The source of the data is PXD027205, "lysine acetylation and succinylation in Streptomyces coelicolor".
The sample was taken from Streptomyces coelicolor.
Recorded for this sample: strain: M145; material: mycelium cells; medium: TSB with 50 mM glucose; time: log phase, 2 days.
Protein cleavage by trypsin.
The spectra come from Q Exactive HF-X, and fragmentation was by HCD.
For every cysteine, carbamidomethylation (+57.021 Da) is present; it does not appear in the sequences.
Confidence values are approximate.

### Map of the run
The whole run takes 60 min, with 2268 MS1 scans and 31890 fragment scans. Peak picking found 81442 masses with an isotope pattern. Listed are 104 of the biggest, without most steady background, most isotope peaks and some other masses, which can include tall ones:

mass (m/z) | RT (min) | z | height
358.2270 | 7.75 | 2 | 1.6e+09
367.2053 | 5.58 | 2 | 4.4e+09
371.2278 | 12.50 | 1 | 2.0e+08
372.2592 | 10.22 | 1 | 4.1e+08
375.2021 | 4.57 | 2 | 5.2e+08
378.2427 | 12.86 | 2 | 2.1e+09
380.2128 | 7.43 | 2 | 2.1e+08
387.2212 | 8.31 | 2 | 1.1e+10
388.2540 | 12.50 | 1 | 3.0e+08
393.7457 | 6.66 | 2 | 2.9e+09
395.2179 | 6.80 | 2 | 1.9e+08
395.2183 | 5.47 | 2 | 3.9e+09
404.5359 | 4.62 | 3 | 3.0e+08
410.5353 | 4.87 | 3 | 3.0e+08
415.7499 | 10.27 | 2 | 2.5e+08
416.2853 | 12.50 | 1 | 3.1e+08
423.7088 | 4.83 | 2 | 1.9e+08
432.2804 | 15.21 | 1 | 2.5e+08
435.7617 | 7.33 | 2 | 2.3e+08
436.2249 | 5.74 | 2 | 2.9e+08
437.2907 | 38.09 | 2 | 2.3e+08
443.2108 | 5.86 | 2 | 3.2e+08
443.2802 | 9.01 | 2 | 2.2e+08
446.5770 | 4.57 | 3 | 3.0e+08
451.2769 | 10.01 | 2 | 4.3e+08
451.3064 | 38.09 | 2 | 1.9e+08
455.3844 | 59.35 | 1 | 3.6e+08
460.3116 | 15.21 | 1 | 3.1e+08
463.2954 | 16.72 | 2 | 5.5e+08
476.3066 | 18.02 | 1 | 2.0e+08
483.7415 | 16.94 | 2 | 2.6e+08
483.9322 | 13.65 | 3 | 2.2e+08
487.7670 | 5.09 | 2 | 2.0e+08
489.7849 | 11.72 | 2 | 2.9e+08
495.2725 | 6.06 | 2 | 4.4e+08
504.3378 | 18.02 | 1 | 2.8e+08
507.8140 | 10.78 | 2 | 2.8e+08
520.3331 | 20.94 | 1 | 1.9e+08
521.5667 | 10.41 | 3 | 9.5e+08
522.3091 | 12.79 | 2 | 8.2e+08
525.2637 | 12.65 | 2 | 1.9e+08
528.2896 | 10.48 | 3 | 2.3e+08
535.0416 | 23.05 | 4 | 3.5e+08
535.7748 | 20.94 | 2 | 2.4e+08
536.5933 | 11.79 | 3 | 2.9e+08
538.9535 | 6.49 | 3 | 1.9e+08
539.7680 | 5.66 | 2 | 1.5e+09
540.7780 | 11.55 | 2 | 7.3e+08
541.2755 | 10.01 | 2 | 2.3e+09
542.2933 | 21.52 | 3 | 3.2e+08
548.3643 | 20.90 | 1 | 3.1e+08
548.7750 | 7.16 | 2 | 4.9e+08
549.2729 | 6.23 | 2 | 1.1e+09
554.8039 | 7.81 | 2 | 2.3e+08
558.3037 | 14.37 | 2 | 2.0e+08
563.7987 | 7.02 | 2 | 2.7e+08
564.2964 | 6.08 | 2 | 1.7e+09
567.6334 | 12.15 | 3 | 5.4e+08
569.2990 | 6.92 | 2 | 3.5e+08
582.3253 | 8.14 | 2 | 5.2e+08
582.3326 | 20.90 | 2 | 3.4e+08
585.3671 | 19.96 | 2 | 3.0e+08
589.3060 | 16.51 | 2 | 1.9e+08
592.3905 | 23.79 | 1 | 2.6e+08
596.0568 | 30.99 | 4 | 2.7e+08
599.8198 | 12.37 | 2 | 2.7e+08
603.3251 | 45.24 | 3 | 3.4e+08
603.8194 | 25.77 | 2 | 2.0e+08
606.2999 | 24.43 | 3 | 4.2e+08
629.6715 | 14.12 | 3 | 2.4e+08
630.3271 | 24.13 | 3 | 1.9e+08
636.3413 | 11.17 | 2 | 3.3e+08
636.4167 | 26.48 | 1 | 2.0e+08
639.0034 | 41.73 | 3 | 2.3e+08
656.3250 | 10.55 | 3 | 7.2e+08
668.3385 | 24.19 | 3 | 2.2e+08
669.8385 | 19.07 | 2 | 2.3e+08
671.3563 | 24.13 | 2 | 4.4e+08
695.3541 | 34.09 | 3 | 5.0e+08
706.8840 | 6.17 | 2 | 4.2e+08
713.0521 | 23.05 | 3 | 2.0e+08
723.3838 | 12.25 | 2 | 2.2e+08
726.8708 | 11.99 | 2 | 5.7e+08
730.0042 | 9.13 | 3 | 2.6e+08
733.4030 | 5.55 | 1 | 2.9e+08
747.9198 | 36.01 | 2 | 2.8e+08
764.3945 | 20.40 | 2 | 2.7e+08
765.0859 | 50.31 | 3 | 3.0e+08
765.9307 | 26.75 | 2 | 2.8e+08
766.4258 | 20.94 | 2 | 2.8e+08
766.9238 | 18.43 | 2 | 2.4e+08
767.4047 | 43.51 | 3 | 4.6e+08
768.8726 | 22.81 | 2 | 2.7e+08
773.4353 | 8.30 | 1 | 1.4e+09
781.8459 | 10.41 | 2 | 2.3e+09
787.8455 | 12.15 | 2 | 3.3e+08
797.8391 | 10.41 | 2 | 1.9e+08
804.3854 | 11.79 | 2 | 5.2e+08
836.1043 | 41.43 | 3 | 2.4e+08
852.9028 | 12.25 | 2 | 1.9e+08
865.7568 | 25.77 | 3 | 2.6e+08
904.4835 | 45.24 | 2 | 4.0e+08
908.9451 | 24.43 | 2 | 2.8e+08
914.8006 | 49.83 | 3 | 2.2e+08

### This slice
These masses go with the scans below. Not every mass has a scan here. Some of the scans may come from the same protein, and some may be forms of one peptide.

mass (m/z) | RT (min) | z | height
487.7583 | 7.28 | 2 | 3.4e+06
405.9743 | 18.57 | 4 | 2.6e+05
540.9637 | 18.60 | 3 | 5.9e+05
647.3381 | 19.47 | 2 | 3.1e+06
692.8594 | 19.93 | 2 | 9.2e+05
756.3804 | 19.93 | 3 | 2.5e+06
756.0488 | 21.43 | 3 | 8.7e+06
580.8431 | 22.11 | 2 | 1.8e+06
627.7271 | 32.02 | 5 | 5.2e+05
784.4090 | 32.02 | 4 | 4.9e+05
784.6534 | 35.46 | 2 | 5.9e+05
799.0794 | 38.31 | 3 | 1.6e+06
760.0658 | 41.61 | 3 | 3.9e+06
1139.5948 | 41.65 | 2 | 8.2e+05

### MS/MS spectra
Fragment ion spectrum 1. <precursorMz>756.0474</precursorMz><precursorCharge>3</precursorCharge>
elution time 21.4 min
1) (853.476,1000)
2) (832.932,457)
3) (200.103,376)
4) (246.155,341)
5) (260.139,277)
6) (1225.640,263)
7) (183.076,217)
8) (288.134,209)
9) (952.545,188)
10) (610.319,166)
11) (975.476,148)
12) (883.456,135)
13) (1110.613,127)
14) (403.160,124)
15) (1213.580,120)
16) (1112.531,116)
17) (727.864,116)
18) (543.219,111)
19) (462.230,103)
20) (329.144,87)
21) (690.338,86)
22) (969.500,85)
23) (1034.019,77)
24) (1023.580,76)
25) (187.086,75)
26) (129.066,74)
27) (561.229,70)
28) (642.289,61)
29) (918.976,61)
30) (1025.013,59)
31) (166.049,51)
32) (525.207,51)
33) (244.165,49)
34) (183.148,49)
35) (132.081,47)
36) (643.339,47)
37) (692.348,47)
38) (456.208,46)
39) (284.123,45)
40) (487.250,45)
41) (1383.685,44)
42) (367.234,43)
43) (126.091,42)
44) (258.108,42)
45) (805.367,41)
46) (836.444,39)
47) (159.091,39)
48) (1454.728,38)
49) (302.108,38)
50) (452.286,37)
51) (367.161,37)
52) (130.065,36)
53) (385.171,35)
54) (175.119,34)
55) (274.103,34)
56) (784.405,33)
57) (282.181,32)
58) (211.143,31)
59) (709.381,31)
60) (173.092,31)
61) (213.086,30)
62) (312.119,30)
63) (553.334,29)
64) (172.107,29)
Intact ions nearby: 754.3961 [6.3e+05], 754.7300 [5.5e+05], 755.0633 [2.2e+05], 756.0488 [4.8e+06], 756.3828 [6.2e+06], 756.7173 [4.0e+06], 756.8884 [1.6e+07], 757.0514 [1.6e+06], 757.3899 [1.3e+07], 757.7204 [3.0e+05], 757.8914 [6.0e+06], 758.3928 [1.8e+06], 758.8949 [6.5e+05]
Possible sequences:
* AQETATPIAK[Acetyl]THGLDLDTDAR, almost certain
From: Phosphoglycerate mutase (SCO4470, Q9F2R9)
Peak assignments: imm K(ac)-NH3 126.091; a2+ 172.107; int. TA 173.092; y1+ 175.119; b2-NH3+ 183.076; int. PI-CO 183.148; b2+ 200.103; int. PI 211.143; y2+ 246.155; int. QE 258.108; int. PIA 282.181; b3-NH3+ 312.119; b3+ 329.144; int. PIAK[Acetyl] 452.286; y4+ 462.230; int. PIAK[Acetyl]T 553.334; y6+ 690.338; y12++ 692.348; y13++ 727.864; y14++ 784.405; y7+ 805.367; y15++ 832.932; b16-H2O++ 836.444; b9+ 883.456; y17++ 918.976; y18++ 969.500; y9+ 975.476; y19-H2O++ 1025.013; y19++ 1034.019; y10+ 1112.531; y11+ 1213.580; y12+ 1383.685; y13+ 1454.728

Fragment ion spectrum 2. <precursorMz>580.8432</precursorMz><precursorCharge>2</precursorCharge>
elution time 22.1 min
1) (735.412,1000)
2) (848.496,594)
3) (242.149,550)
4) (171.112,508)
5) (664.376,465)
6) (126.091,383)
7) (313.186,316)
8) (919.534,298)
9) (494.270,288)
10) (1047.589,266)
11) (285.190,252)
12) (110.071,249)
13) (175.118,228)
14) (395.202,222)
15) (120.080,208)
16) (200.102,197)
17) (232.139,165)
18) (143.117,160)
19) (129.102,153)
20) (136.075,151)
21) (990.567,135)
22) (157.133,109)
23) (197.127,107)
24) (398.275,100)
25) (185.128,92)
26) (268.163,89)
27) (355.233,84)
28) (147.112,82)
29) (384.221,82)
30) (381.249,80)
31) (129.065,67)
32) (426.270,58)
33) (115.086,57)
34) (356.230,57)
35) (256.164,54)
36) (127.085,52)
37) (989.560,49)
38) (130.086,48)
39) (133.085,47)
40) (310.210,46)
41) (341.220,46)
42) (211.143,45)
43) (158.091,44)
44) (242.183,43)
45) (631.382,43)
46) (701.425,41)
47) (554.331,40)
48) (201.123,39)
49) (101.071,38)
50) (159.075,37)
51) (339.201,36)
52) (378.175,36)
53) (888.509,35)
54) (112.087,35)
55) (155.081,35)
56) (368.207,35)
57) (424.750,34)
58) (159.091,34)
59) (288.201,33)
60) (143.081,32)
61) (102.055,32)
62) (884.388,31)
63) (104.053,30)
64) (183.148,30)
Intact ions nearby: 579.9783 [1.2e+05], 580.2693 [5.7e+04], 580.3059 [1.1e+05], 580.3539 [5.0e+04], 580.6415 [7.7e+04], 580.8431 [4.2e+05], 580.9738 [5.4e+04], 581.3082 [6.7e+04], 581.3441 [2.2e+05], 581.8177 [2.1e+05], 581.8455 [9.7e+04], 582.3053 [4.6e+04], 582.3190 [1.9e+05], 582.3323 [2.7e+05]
Possible sequences:
* LGAALAK[Acetyl]VYGR, almost certain
From: ATP synthase subunit delta (atpH, Q9K4D6)
Peak assignments: int. GA-CO 101.071; imm R-NH3 112.087; int. AA-CO 115.086; imm K(ac)-NH3 126.091; int. GA 129.065; imm Y 136.075; int. AA 143.081; a2+ 143.117; int. AL-CO 157.133; y1-NH3+ 158.091; b2+ 171.112; y1+ 175.118; int. AL 185.128; int. GAA 200.102; y2+ 232.139; b3+ 242.149; int. AAL 256.164; a4+ 285.190; b4+ 313.186; int. AK[Acetyl]V 341.220; int. LAK[Acetyl] 355.233; y6++ 368.207; y3-NH3+ 378.175; y3+ 395.202; a5+ 398.275; y7++ 424.750; b5+ 426.270; y4+ 494.270; y5+ 664.376; y6+ 735.412; y7+ 848.496; y8+ 919.534; y9+ 990.567; y10+ 1047.589

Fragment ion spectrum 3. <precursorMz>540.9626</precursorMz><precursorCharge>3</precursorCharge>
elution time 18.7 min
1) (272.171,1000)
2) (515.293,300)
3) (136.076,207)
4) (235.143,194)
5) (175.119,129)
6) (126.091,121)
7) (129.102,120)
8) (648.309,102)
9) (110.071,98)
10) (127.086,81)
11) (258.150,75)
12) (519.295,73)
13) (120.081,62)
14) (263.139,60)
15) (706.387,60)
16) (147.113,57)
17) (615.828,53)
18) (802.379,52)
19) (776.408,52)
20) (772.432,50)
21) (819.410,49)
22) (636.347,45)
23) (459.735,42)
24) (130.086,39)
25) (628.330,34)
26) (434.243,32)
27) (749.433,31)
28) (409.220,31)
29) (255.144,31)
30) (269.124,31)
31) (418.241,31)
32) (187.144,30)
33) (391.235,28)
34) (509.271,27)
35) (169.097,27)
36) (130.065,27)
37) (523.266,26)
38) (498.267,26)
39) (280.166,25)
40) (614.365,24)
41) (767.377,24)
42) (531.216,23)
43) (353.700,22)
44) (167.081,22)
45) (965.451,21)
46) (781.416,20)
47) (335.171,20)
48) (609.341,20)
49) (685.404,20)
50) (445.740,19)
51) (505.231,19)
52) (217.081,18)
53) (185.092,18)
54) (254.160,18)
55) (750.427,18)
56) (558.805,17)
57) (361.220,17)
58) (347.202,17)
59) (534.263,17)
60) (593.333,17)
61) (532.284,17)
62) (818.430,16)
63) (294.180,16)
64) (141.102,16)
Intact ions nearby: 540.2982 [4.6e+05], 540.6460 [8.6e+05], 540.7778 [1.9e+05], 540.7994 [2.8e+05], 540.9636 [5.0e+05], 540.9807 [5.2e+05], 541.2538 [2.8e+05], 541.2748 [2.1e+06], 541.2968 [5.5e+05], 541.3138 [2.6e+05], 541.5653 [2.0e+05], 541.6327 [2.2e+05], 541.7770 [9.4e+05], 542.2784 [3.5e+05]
Possible sequences:
* RPGNWK[Acetyl]HVVNPFK, highly likely
From: Phosphoglycerate mutase (SCO4470, Q9F2R9)
Peak assignments: imm H 110.071; imm F 120.081; imm K(ac)-NH3 126.091; y1-H2O+ 129.102; y1-NH3+ 130.086; y1+ 147.113; b2+ 254.160; y2+ 294.180; y3+ 391.235; b7++ 459.735; b8++ 509.271; b9++ 558.805; b10++ 615.828; b6+ 781.416

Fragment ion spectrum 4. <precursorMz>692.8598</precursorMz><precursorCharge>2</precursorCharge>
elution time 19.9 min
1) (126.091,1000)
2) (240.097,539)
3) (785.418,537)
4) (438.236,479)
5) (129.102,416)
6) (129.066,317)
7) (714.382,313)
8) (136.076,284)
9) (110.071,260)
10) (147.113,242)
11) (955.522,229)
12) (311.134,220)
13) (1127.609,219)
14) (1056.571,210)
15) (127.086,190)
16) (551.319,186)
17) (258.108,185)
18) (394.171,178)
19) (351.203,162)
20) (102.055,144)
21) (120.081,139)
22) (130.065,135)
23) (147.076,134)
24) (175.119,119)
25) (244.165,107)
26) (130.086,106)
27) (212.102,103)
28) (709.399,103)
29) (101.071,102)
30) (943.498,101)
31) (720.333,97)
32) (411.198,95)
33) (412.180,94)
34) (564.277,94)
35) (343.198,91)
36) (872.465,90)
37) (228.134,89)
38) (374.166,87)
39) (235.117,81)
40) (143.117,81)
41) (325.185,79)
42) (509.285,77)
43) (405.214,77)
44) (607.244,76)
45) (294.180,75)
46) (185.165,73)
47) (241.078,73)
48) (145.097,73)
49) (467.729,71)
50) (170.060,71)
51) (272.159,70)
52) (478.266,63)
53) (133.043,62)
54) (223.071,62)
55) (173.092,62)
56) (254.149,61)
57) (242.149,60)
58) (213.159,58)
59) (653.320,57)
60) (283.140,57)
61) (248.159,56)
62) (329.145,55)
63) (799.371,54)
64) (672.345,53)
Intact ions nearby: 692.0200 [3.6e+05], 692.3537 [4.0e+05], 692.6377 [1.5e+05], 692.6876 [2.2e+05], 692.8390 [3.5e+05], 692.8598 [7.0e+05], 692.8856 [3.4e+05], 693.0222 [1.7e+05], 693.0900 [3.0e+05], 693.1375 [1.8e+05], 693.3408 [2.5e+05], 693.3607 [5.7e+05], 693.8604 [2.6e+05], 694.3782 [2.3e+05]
Possible sequences:
* EQATK[Acetyl]AYISGFK, almost certain
From: Secreted protein (SCO4471, Q9F2R8)
Peak assignments: imm Q 101.071; a1+ 102.055; imm F 120.081; imm K(ac)-NH3 126.091; y1-H2O+ 129.102; y1-NH3+ 130.086; imm Y 136.076; imm K(ac) 143.117; int. AT-CO 145.097; y1+ 147.113; int. AT 173.092; b2-H2O+ 240.097; int. K[Acetyl]A 242.149; int. TK[Acetyl]-CO 244.165; int. TK[Acetyl]-H2O 254.149; b2+ 258.108; int. TK[Acetyl] 272.159; y2+ 294.180; b3-H2O+ 311.134; int. ATK[Acetyl]-H2O 325.185; b3+ 329.145; int. ATK[Acetyl] 343.198; y3+ 351.203; int. K[Acetyl]AY 405.214; b4-H2O+ 412.180; y4+ 438.236; y8++ 478.266; y5+ 551.319; b6-H2O+ 653.320; y6+ 714.382; y7+ 785.418; y8+ 955.522; y9+ 1056.571; y10+ 1127.609

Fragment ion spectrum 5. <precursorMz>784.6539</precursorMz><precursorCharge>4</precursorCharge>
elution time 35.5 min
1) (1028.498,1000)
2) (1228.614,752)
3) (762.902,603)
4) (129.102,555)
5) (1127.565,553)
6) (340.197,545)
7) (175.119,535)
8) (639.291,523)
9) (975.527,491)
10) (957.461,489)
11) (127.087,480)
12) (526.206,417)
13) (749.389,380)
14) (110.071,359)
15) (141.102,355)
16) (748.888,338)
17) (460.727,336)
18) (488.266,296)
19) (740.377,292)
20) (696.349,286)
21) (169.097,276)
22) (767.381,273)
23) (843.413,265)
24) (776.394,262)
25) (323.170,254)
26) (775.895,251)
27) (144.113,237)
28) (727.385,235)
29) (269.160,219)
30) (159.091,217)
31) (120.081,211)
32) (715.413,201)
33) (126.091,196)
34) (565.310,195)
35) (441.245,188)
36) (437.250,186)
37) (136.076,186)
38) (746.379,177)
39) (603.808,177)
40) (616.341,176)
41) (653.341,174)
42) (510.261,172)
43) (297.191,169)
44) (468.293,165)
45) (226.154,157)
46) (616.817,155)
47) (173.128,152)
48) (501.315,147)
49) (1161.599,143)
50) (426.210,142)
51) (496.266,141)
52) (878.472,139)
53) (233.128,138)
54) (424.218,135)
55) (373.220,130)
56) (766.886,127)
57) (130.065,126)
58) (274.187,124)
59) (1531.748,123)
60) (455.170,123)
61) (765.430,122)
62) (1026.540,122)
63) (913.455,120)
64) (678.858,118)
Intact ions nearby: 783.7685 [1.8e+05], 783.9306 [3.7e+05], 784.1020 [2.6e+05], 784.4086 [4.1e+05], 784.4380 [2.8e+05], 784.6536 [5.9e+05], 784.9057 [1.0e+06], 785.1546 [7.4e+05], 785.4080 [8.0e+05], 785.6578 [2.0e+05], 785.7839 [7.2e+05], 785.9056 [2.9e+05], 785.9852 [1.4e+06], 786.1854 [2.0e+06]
Possible sequences:
* RPGN[Deamidated]WKHVVNPFK[Acetyl]PSWGEPYVDQVVR isolated at M+1, highly likely
From: Phosphoglycerate mutase (SCO4470, Q9F2R9)
Peak assignments: imm H 110.071; imm F 120.081; imm K(ac)-NH3 126.091; imm Y 136.076; imm W 159.091; y1+ 175.119; y2+ 274.187; b4+ 426.210; y8++ 488.266; y4+ 501.315; y5+ 616.341; y6+ 715.413; b6+ 740.377; y7+ 878.472; y8+ 975.527; y10+ 1161.599; y13+ 1531.748

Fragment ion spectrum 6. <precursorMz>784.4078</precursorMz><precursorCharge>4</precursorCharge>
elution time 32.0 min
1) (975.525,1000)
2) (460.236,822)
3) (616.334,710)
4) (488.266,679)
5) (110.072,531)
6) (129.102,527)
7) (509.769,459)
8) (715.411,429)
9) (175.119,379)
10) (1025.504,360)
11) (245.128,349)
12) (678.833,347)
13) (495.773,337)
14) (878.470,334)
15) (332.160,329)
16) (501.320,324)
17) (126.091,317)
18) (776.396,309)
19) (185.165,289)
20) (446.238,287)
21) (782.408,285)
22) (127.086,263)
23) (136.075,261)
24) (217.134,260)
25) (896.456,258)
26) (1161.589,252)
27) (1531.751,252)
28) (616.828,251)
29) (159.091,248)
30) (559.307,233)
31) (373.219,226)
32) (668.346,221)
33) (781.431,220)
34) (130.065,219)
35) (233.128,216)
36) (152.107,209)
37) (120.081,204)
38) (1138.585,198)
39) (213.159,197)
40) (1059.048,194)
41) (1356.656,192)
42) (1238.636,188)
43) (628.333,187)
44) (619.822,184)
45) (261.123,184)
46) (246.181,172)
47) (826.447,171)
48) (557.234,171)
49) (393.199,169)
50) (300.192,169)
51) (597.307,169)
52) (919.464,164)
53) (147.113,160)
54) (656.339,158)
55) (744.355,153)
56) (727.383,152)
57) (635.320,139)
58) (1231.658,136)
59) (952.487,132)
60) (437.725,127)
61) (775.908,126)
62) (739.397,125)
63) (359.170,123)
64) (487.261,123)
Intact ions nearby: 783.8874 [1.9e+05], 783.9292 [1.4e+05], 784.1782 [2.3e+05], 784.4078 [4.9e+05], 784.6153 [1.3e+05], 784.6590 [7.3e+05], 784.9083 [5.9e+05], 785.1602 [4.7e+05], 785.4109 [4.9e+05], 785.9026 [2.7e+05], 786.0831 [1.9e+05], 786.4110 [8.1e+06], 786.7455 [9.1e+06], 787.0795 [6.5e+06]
Possible sequences:
* RPGNWK[Carbamyl]HVVNPFKPSWGEPYVDQVVR, more likely than not
* [Carbamyl]-RPGNWKHVVNPFKPSWGEPYVDQVVR, less likely
Too few site-determining ions to place the modification firmly.
From: Phosphoglycerate mutase (SCO4470, Q9F2R9)
Peak assignments (first sequence): imm H 110.072; imm F 120.081; imm Y 136.075; imm W 159.091; y1+ 175.119; int. PF-CO 217.134; int. PY-CO 233.128; int. PF 245.128; int. PY 261.123; int. NPF 359.170; b7++ 460.236; y8++ 488.266; y4+ 501.320; b8++ 509.769; int. PSWGE 557.234; b9++ 559.307; y5+ 616.334; y16+++ 635.320; b11-NH3++ 656.339; y6+ 715.411; y19+++ 739.397; b6+ 782.408; y7+ 878.470; b7+ 919.464; y16++ 952.487; y8+ 975.525; y18++ 1059.048; y10+ 1161.589; b10+ 1231.658; y13+ 1531.751

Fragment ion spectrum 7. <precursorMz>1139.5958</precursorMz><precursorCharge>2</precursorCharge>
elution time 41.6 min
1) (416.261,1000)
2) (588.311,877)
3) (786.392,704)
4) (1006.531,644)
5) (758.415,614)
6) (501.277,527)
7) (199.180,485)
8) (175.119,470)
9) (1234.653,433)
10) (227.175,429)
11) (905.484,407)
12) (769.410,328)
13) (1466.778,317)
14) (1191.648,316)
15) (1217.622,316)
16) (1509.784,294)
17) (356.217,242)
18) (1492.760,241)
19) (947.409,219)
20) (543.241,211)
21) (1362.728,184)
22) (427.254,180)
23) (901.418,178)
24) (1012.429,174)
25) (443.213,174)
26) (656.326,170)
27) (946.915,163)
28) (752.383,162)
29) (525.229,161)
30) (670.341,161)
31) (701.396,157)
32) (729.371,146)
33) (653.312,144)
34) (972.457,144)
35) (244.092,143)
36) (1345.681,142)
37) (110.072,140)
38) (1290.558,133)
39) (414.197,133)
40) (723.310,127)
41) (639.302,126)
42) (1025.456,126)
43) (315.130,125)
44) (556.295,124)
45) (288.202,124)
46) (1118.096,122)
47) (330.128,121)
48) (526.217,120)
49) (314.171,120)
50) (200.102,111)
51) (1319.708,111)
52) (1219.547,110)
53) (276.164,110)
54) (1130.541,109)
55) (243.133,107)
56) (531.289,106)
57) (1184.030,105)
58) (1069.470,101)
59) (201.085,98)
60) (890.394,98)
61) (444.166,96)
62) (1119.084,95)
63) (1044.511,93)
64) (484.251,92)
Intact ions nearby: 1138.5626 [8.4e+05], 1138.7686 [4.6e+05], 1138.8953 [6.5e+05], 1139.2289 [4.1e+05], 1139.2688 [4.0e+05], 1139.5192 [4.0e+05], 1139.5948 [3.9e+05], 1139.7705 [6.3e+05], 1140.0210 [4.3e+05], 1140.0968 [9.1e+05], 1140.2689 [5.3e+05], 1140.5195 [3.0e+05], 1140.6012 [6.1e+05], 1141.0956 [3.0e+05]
Possible sequences:
* LIEAENVFQGK[Carbamyl]TFGIGDGALR, highly likely
From: Phosphoglycerate mutase (SCO4470, Q9F2R9)
Peak assignments: y1+ 175.119; a2+ 199.180; int. EA 201.085; b2+ 227.175; int. IE 243.133; int. EN 244.092; y2+ 288.202; int. IEA 314.171; int. AEN 315.130; int. EAE 330.128; b3+ 356.217; int. AENV 414.197; y4+ 416.261; b4+ 427.254; int. IEAE 443.213; y5+ 531.289; b5+ 556.295; y6+ 588.311; b6-NH3+ 653.312; b6+ 670.341; y7+ 701.396; b7-NH3+ 752.383; y8+ 758.415; b7+ 769.410; y9+ 905.484; y10+ 1006.531; y12-NH3+ 1217.622; y12+ 1234.653; y13-NH3+ 1345.681; y14-NH3+ 1492.760; y14+ 1509.784

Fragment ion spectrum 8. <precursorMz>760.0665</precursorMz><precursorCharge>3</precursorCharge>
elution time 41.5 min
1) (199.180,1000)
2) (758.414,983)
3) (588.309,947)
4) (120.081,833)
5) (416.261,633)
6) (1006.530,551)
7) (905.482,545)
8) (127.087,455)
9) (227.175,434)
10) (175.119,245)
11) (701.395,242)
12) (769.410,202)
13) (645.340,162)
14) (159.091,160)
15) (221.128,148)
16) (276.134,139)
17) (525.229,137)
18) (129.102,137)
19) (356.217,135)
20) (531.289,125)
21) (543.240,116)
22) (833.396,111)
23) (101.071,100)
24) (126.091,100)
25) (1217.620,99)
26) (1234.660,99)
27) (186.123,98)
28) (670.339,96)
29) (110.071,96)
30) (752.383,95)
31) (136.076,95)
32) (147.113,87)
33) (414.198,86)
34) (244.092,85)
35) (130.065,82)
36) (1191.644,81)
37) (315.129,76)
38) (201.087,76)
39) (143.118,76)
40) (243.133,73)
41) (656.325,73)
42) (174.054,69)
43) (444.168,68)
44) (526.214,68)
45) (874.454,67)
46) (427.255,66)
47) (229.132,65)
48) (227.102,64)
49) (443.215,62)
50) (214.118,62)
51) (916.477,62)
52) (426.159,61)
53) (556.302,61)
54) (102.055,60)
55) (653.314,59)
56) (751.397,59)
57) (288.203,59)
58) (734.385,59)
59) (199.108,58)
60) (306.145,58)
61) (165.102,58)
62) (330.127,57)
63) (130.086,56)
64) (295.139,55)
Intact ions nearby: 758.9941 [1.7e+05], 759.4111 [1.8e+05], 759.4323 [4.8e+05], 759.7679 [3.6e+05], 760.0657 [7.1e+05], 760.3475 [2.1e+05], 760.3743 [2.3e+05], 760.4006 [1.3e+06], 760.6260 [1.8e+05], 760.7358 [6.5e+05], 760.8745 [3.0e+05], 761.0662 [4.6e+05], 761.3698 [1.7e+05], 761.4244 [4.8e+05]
Possible sequences:
* LIEAENVFQGK[Acetyl]TFGIGDGALR isolated at M+1, almost certain
From: Phosphoglycerate mutase (SCO4470, Q9F2R9)
Peak assignments: imm Q 101.071; imm E 102.055; imm F 120.081; imm K(ac)-NH3 126.091; imm K(ac) 143.118; y1+ 175.119; int. NV-CO 186.123; a2+ 199.180; int. EA 201.087; int. NV 214.118; b2+ 227.175; int. IE 243.133; int. EN 244.092; int. FQ 276.134; y2+ 288.203; int. TFG 306.145; int. AEN 315.129; int. EAE 330.127; b3+ 356.217; int. AENV 414.198; y4+ 416.261; b4+ 427.255; int. IEAE 443.215; y5+ 531.289; b5+ 556.302; y6+ 588.309; b6-NH3+ 653.314; b6+ 670.339; y7+ 701.395; b7-H2O+ 751.397; b7-NH3+ 752.383; y8+ 758.414; b7+ 769.410; y9+ 905.482; b8+ 916.477; y10+ 1006.530

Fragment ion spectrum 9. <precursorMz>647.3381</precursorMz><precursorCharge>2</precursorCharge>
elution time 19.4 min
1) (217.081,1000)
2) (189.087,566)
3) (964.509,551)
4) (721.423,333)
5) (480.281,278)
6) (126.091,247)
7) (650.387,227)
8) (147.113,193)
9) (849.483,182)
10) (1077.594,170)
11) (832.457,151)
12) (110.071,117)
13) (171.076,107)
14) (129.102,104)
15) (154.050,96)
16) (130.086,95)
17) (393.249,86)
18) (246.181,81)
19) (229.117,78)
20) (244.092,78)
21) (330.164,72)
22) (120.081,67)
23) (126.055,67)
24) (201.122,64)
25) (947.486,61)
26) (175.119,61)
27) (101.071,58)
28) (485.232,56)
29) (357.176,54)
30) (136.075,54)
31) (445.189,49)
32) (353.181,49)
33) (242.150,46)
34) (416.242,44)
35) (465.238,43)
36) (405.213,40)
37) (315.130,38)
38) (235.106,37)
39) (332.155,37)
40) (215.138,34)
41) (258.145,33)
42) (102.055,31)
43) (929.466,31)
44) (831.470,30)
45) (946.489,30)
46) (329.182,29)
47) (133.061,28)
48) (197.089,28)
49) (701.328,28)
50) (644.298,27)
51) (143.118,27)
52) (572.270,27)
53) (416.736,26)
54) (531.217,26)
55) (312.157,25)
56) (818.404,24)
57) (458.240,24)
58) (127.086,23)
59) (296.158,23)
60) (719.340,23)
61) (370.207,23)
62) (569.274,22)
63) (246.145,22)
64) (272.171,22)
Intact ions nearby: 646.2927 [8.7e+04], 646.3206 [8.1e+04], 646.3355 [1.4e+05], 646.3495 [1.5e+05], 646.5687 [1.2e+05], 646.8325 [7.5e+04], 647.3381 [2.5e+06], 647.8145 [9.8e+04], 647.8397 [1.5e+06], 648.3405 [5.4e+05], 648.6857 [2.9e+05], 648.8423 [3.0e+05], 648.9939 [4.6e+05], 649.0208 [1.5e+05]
Possible sequences:
* SEIDQAK[Acetyl]SFVK, almost certain
From: Secreted protein (SCO4471, Q9F2R8)
Peak assignments: imm Q 101.071; imm E 102.055; imm F 120.081; imm K(ac)-NH3 126.091; y1-H2O+ 129.102; y1-NH3+ 130.086; imm K(ac) 143.118; y1+ 147.113; a2+ 189.087; int. ID-CO 201.122; b2+ 217.081; int. ID 229.117; int. SF 235.106; int. AK[Acetyl] 242.150; int. DQ 244.092; y2+ 246.181; int. K[Acetyl]S 258.145; b3-H2O+ 312.157; int. DQA 315.130; int. AK[Acetyl]S 329.182; b3+ 330.164; int. IDQ 357.176; int. QAK[Acetyl] 370.207; y3+ 393.249; int. K[Acetyl]SF 405.213; y7-H2O++ 416.242; b4+ 445.189; y4+ 480.281; int. DQAK[Acetyl] 485.232; y5+ 650.387; y6+ 721.423; y7-H2O+ 831.470; y7-NH3+ 832.457; y7+ 849.483; y8-H2O+ 946.489; y8-NH3+ 947.486; y8+ 964.509; y9+ 1077.594

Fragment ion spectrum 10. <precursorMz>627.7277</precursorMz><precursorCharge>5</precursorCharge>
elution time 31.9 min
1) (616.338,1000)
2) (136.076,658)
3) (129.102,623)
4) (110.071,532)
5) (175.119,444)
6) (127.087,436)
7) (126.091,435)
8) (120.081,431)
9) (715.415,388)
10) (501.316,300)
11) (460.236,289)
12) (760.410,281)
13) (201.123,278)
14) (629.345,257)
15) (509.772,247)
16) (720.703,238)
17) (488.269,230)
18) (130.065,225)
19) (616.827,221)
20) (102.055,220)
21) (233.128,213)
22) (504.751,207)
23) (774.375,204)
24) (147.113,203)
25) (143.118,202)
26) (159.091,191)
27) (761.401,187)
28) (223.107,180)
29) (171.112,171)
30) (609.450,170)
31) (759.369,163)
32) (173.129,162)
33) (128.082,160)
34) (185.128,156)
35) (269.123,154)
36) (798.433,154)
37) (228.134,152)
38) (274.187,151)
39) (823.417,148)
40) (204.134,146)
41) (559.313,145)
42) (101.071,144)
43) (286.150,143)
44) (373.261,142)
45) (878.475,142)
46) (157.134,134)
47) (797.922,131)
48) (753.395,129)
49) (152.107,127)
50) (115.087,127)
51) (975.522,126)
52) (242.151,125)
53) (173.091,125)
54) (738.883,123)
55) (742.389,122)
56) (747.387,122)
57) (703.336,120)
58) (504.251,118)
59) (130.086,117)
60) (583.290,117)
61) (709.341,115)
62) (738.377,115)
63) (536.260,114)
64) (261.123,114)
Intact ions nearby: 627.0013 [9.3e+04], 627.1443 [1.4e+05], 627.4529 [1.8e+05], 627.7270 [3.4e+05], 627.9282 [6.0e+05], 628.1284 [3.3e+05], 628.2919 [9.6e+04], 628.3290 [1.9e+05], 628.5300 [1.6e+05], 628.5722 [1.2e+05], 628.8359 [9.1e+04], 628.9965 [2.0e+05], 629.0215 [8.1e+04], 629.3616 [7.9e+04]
Possible sequences:
* RPGNWK[Carbamyl]HVVNPFKPSWGEPYVDQVVR, less likely
* [Carbamyl]-RPGNWKHVVNPFKPSWGEPYVDQVVR, less likely
Too few site-determining ions to place the modification firmly.
From: Phosphoglycerate mutase (SCO4470, Q9F2R9), if the peptide is right
Peak assignments (first sequence): imm Q 101.071; imm E 102.055; imm H 110.071; imm F 120.081; imm Y 136.076; imm W 159.091; y1+ 175.119; int. QV 228.134; int. PY-CO 233.128; int. PY 261.123; int. PGN 269.123; y2+ 274.187; y3+ 373.261; b7++ 460.236; y8++ 488.269; y4+ 501.316; b8++ 509.772; b9++ 559.313; y5+ 616.338; y12-NH3++ 709.341; y6+ 715.415; b18+++ 720.703; b12++ 738.377; b12++ isotope 738.883; y7+ 878.475; y8+ 975.522

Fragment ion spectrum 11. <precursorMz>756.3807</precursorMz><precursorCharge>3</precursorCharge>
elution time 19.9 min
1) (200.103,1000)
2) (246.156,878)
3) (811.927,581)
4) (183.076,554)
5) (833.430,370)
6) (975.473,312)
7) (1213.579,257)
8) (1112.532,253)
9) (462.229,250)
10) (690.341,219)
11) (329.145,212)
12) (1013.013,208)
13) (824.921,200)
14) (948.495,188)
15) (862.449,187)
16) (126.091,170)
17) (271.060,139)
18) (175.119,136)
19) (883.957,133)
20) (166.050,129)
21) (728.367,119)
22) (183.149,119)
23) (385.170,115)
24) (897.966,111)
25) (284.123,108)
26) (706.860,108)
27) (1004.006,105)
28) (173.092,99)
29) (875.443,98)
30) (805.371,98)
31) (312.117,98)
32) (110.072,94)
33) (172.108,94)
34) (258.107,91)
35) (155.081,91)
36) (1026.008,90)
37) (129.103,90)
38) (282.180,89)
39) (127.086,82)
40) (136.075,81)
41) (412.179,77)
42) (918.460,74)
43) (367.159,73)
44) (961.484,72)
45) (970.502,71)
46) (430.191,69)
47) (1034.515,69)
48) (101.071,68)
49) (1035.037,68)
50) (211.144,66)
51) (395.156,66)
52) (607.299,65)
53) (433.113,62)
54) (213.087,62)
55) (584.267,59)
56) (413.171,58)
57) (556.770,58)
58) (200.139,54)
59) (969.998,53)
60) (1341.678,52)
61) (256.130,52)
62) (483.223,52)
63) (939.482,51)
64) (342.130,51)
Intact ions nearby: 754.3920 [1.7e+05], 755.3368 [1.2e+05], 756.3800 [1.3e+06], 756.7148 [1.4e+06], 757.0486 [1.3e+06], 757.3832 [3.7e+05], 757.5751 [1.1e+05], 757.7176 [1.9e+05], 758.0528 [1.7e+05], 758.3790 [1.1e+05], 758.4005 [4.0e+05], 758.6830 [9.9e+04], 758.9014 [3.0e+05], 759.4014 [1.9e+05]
Possible sequences:
* AQETATPIAK[Carbamyl]THGLDLDTDAR, about even
From: Phosphoglycerate mutase (SCO4470, Q9F2R9), if the peptide is right
Peak assignments: imm Q 101.071; imm H 110.072; int. TA-H2O 155.081; a2+ 172.108; int. TA 173.092; y1+ 175.119; b2-NH3+ 183.076; int. PI-CO 183.149; b2+ 200.103; int. PI 211.144; y2+ 246.156; int. QE 258.107; int. PIA 282.180; b3-NH3+ 312.117; b3+ 329.145; b4-H2O+ 412.179; b4+ 430.191; y4+ 462.229; b5-H2O+ 483.223; y10++ 556.770; b6-H2O+ 584.267; y11++ 607.299; y6+ 690.341; y13++ 728.367; y7+ 805.371; y15-NH3++ 824.921; y15++ 833.430; y16-NH3++ 875.443; y16++ 883.957; y8+ 918.460; y18-NH3++ 961.484; y18++ 969.998; y18++ isotope 970.502; y9+ 975.473; y19-NH3++ 1026.008; y19++ 1034.515; y10+ 1112.532; y11+ 1213.579

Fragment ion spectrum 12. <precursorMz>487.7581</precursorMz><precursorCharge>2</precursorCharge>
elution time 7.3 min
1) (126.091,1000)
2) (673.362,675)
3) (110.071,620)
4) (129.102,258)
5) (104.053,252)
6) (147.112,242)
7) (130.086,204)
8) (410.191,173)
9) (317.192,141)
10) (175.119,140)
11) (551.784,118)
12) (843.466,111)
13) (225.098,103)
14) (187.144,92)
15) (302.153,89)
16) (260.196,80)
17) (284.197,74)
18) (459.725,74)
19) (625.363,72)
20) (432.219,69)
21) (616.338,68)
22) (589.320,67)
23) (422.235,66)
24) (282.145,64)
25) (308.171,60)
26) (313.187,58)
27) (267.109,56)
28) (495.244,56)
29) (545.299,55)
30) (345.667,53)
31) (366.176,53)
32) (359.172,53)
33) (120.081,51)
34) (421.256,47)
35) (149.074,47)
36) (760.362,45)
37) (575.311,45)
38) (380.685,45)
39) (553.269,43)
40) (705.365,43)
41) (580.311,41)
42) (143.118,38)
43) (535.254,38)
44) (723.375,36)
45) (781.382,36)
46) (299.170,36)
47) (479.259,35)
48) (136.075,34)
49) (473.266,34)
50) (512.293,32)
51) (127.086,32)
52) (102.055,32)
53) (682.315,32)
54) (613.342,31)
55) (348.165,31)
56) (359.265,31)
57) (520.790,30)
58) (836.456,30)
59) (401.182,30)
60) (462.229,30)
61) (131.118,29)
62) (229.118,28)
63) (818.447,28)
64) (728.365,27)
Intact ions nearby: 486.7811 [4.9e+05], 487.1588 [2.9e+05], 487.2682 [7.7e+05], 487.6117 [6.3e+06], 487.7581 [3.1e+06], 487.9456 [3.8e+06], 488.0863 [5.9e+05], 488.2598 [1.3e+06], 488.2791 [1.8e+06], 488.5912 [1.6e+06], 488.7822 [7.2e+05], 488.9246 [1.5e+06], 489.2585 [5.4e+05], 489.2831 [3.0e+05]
Possible sequences:
* MK[Acetyl]GAIDAAR, almost certain
From: Phosphoglycerate mutase (SCO4470, Q9F2R9)
Peak assignments: imm M 104.053; imm K(ac)-NH3 126.091; imm K(ac) 143.118; y1+ 175.119; int. K[Acetyl]GA 299.170; b2+ 302.153; y3+ 317.192; b3+ 359.172; y8++ 422.235; y4+ 432.219; y5+ 545.299; y6+ 616.338; y7+ 673.362; y8+ 843.466

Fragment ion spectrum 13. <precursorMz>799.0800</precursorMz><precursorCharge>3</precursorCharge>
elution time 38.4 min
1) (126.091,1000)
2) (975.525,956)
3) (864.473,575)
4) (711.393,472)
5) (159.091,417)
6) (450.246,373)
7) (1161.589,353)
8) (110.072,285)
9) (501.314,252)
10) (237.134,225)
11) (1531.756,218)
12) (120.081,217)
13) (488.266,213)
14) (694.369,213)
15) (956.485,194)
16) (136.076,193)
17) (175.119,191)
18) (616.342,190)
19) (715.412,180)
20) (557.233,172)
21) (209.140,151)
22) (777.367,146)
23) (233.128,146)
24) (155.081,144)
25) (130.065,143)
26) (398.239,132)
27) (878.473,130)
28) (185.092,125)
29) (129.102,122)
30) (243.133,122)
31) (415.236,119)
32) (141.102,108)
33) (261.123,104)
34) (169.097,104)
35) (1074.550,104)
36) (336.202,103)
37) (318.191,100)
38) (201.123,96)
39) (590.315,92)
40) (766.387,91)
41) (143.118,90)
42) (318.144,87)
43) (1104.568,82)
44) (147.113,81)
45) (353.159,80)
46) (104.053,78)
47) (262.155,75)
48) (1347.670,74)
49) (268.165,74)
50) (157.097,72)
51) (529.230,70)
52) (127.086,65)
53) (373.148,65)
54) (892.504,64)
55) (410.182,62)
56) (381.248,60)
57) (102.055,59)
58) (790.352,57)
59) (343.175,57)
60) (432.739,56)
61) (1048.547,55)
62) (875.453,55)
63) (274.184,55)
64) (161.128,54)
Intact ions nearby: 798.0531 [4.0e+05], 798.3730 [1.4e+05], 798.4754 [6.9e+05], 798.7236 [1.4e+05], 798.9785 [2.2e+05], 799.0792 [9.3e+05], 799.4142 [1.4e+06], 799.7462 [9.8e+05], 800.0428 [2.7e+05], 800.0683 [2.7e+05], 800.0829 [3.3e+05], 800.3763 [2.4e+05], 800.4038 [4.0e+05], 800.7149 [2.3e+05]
Possible sequences:
* HVVNPFK[Acetyl]PSWGEPYVDQVVR, almost certain
From: Phosphoglycerate mutase (SCO4470, Q9F2R9)
Peak assignments: imm E 102.055; imm H 110.072; imm F 120.081; imm K(ac)-NH3 126.091; imm Y 136.076; imm K(ac) 143.118; int. PS-CO 157.097; imm W 159.091; y1+ 175.119; int. PS 185.092; a2+ 209.140; int. PY-CO 233.128; b2+ 237.134; int. PY 261.123; int. K[Acetyl]P 268.165; y2+ 274.184; b3-H2O+ 318.191; b3+ 336.202; int. WGE 373.148; int. PFK[Acetyl] 415.236; b7++ 432.739; b4+ 450.246; y8++ 488.266; y4+ 501.314; int. PSWGE 557.233; y5+ 616.342; b6+ 694.369; y6+ 715.412; y13++ 766.387; b7+ 864.473; y7+ 878.473; y8+ 975.525; b9+ 1048.547; y9+ 1104.568; y10+ 1161.589; y11+ 1347.670; y13+ 1531.756

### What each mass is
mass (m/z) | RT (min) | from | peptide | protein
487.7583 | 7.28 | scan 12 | MK[Acetyl]GAIDAAR | Phosphoglycerate mutase (Q9F2R9)
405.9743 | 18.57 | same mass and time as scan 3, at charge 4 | RPGNWK[Acetyl]HVVNPFK | Phosphoglycerate mutase (Q9F2R9)
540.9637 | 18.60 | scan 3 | RPGNWK[Acetyl]HVVNPFK | Phosphoglycerate mutase (Q9F2R9)
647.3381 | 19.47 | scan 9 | SEIDQAK[Acetyl]SFVK | Secreted protein (Q9F2R8)
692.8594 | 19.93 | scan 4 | EQATK[Acetyl]AYISGFK | Secreted protein (Q9F2R8)
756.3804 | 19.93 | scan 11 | AQETATPIAK[Carbamyl]THGLDLDTDAR (only a guess) | Phosphoglycerate mutase (Q9F2R9), if the peptide is right
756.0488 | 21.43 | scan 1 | AQETATPIAK[Acetyl]THGLDLDTDAR | Phosphoglycerate mutase (Q9F2R9)
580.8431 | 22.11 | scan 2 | LGAALAK[Acetyl]VYGR | atpH
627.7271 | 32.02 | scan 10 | RPGNWK[Carbamyl]HVVNPFKPSWGEPYVDQVVR (only a guess) | Phosphoglycerate mutase (Q9F2R9), if the peptide is right
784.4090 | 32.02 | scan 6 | RPGNWK[Carbamyl]HVVNPFKPSWGEPYVDQVVR (site uncertain) | Phosphoglycerate mutase (Q9F2R9)
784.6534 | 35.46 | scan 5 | RPGN[Deamidated]WKHVVNPFK[Acetyl]PSWGEPYVDQVVR isolated at M+1 | Phosphoglycerate mutase (Q9F2R9)
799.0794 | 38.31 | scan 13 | HVVNPFK[Acetyl]PSWGEPYVDQVVR | Phosphoglycerate mutase (Q9F2R9)
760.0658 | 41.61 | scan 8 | LIEAENVFQGK[Acetyl]TFGIGDGALR isolated at M+1 | Phosphoglycerate mutase (Q9F2R9)
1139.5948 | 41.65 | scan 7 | LIEAENVFQGK[Carbamyl]TFGIGDGALR | Phosphoglycerate mutase (Q9F2R9)

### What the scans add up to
- Scans 1, 3, 5, 6, 7, 8, 12 and 13: 6 peptides of Phosphoglycerate mutase (SCO4470, Q9F2R9). These scans cover residues 71-147 of its 233 residues. Scans 10 and 11 may belong here too.
- Scans 4 and 9: 2 peptides of Secreted protein (SCO4471, Q9F2R8). These scans cover residues 202-212 and 322-333 of its 432 residues.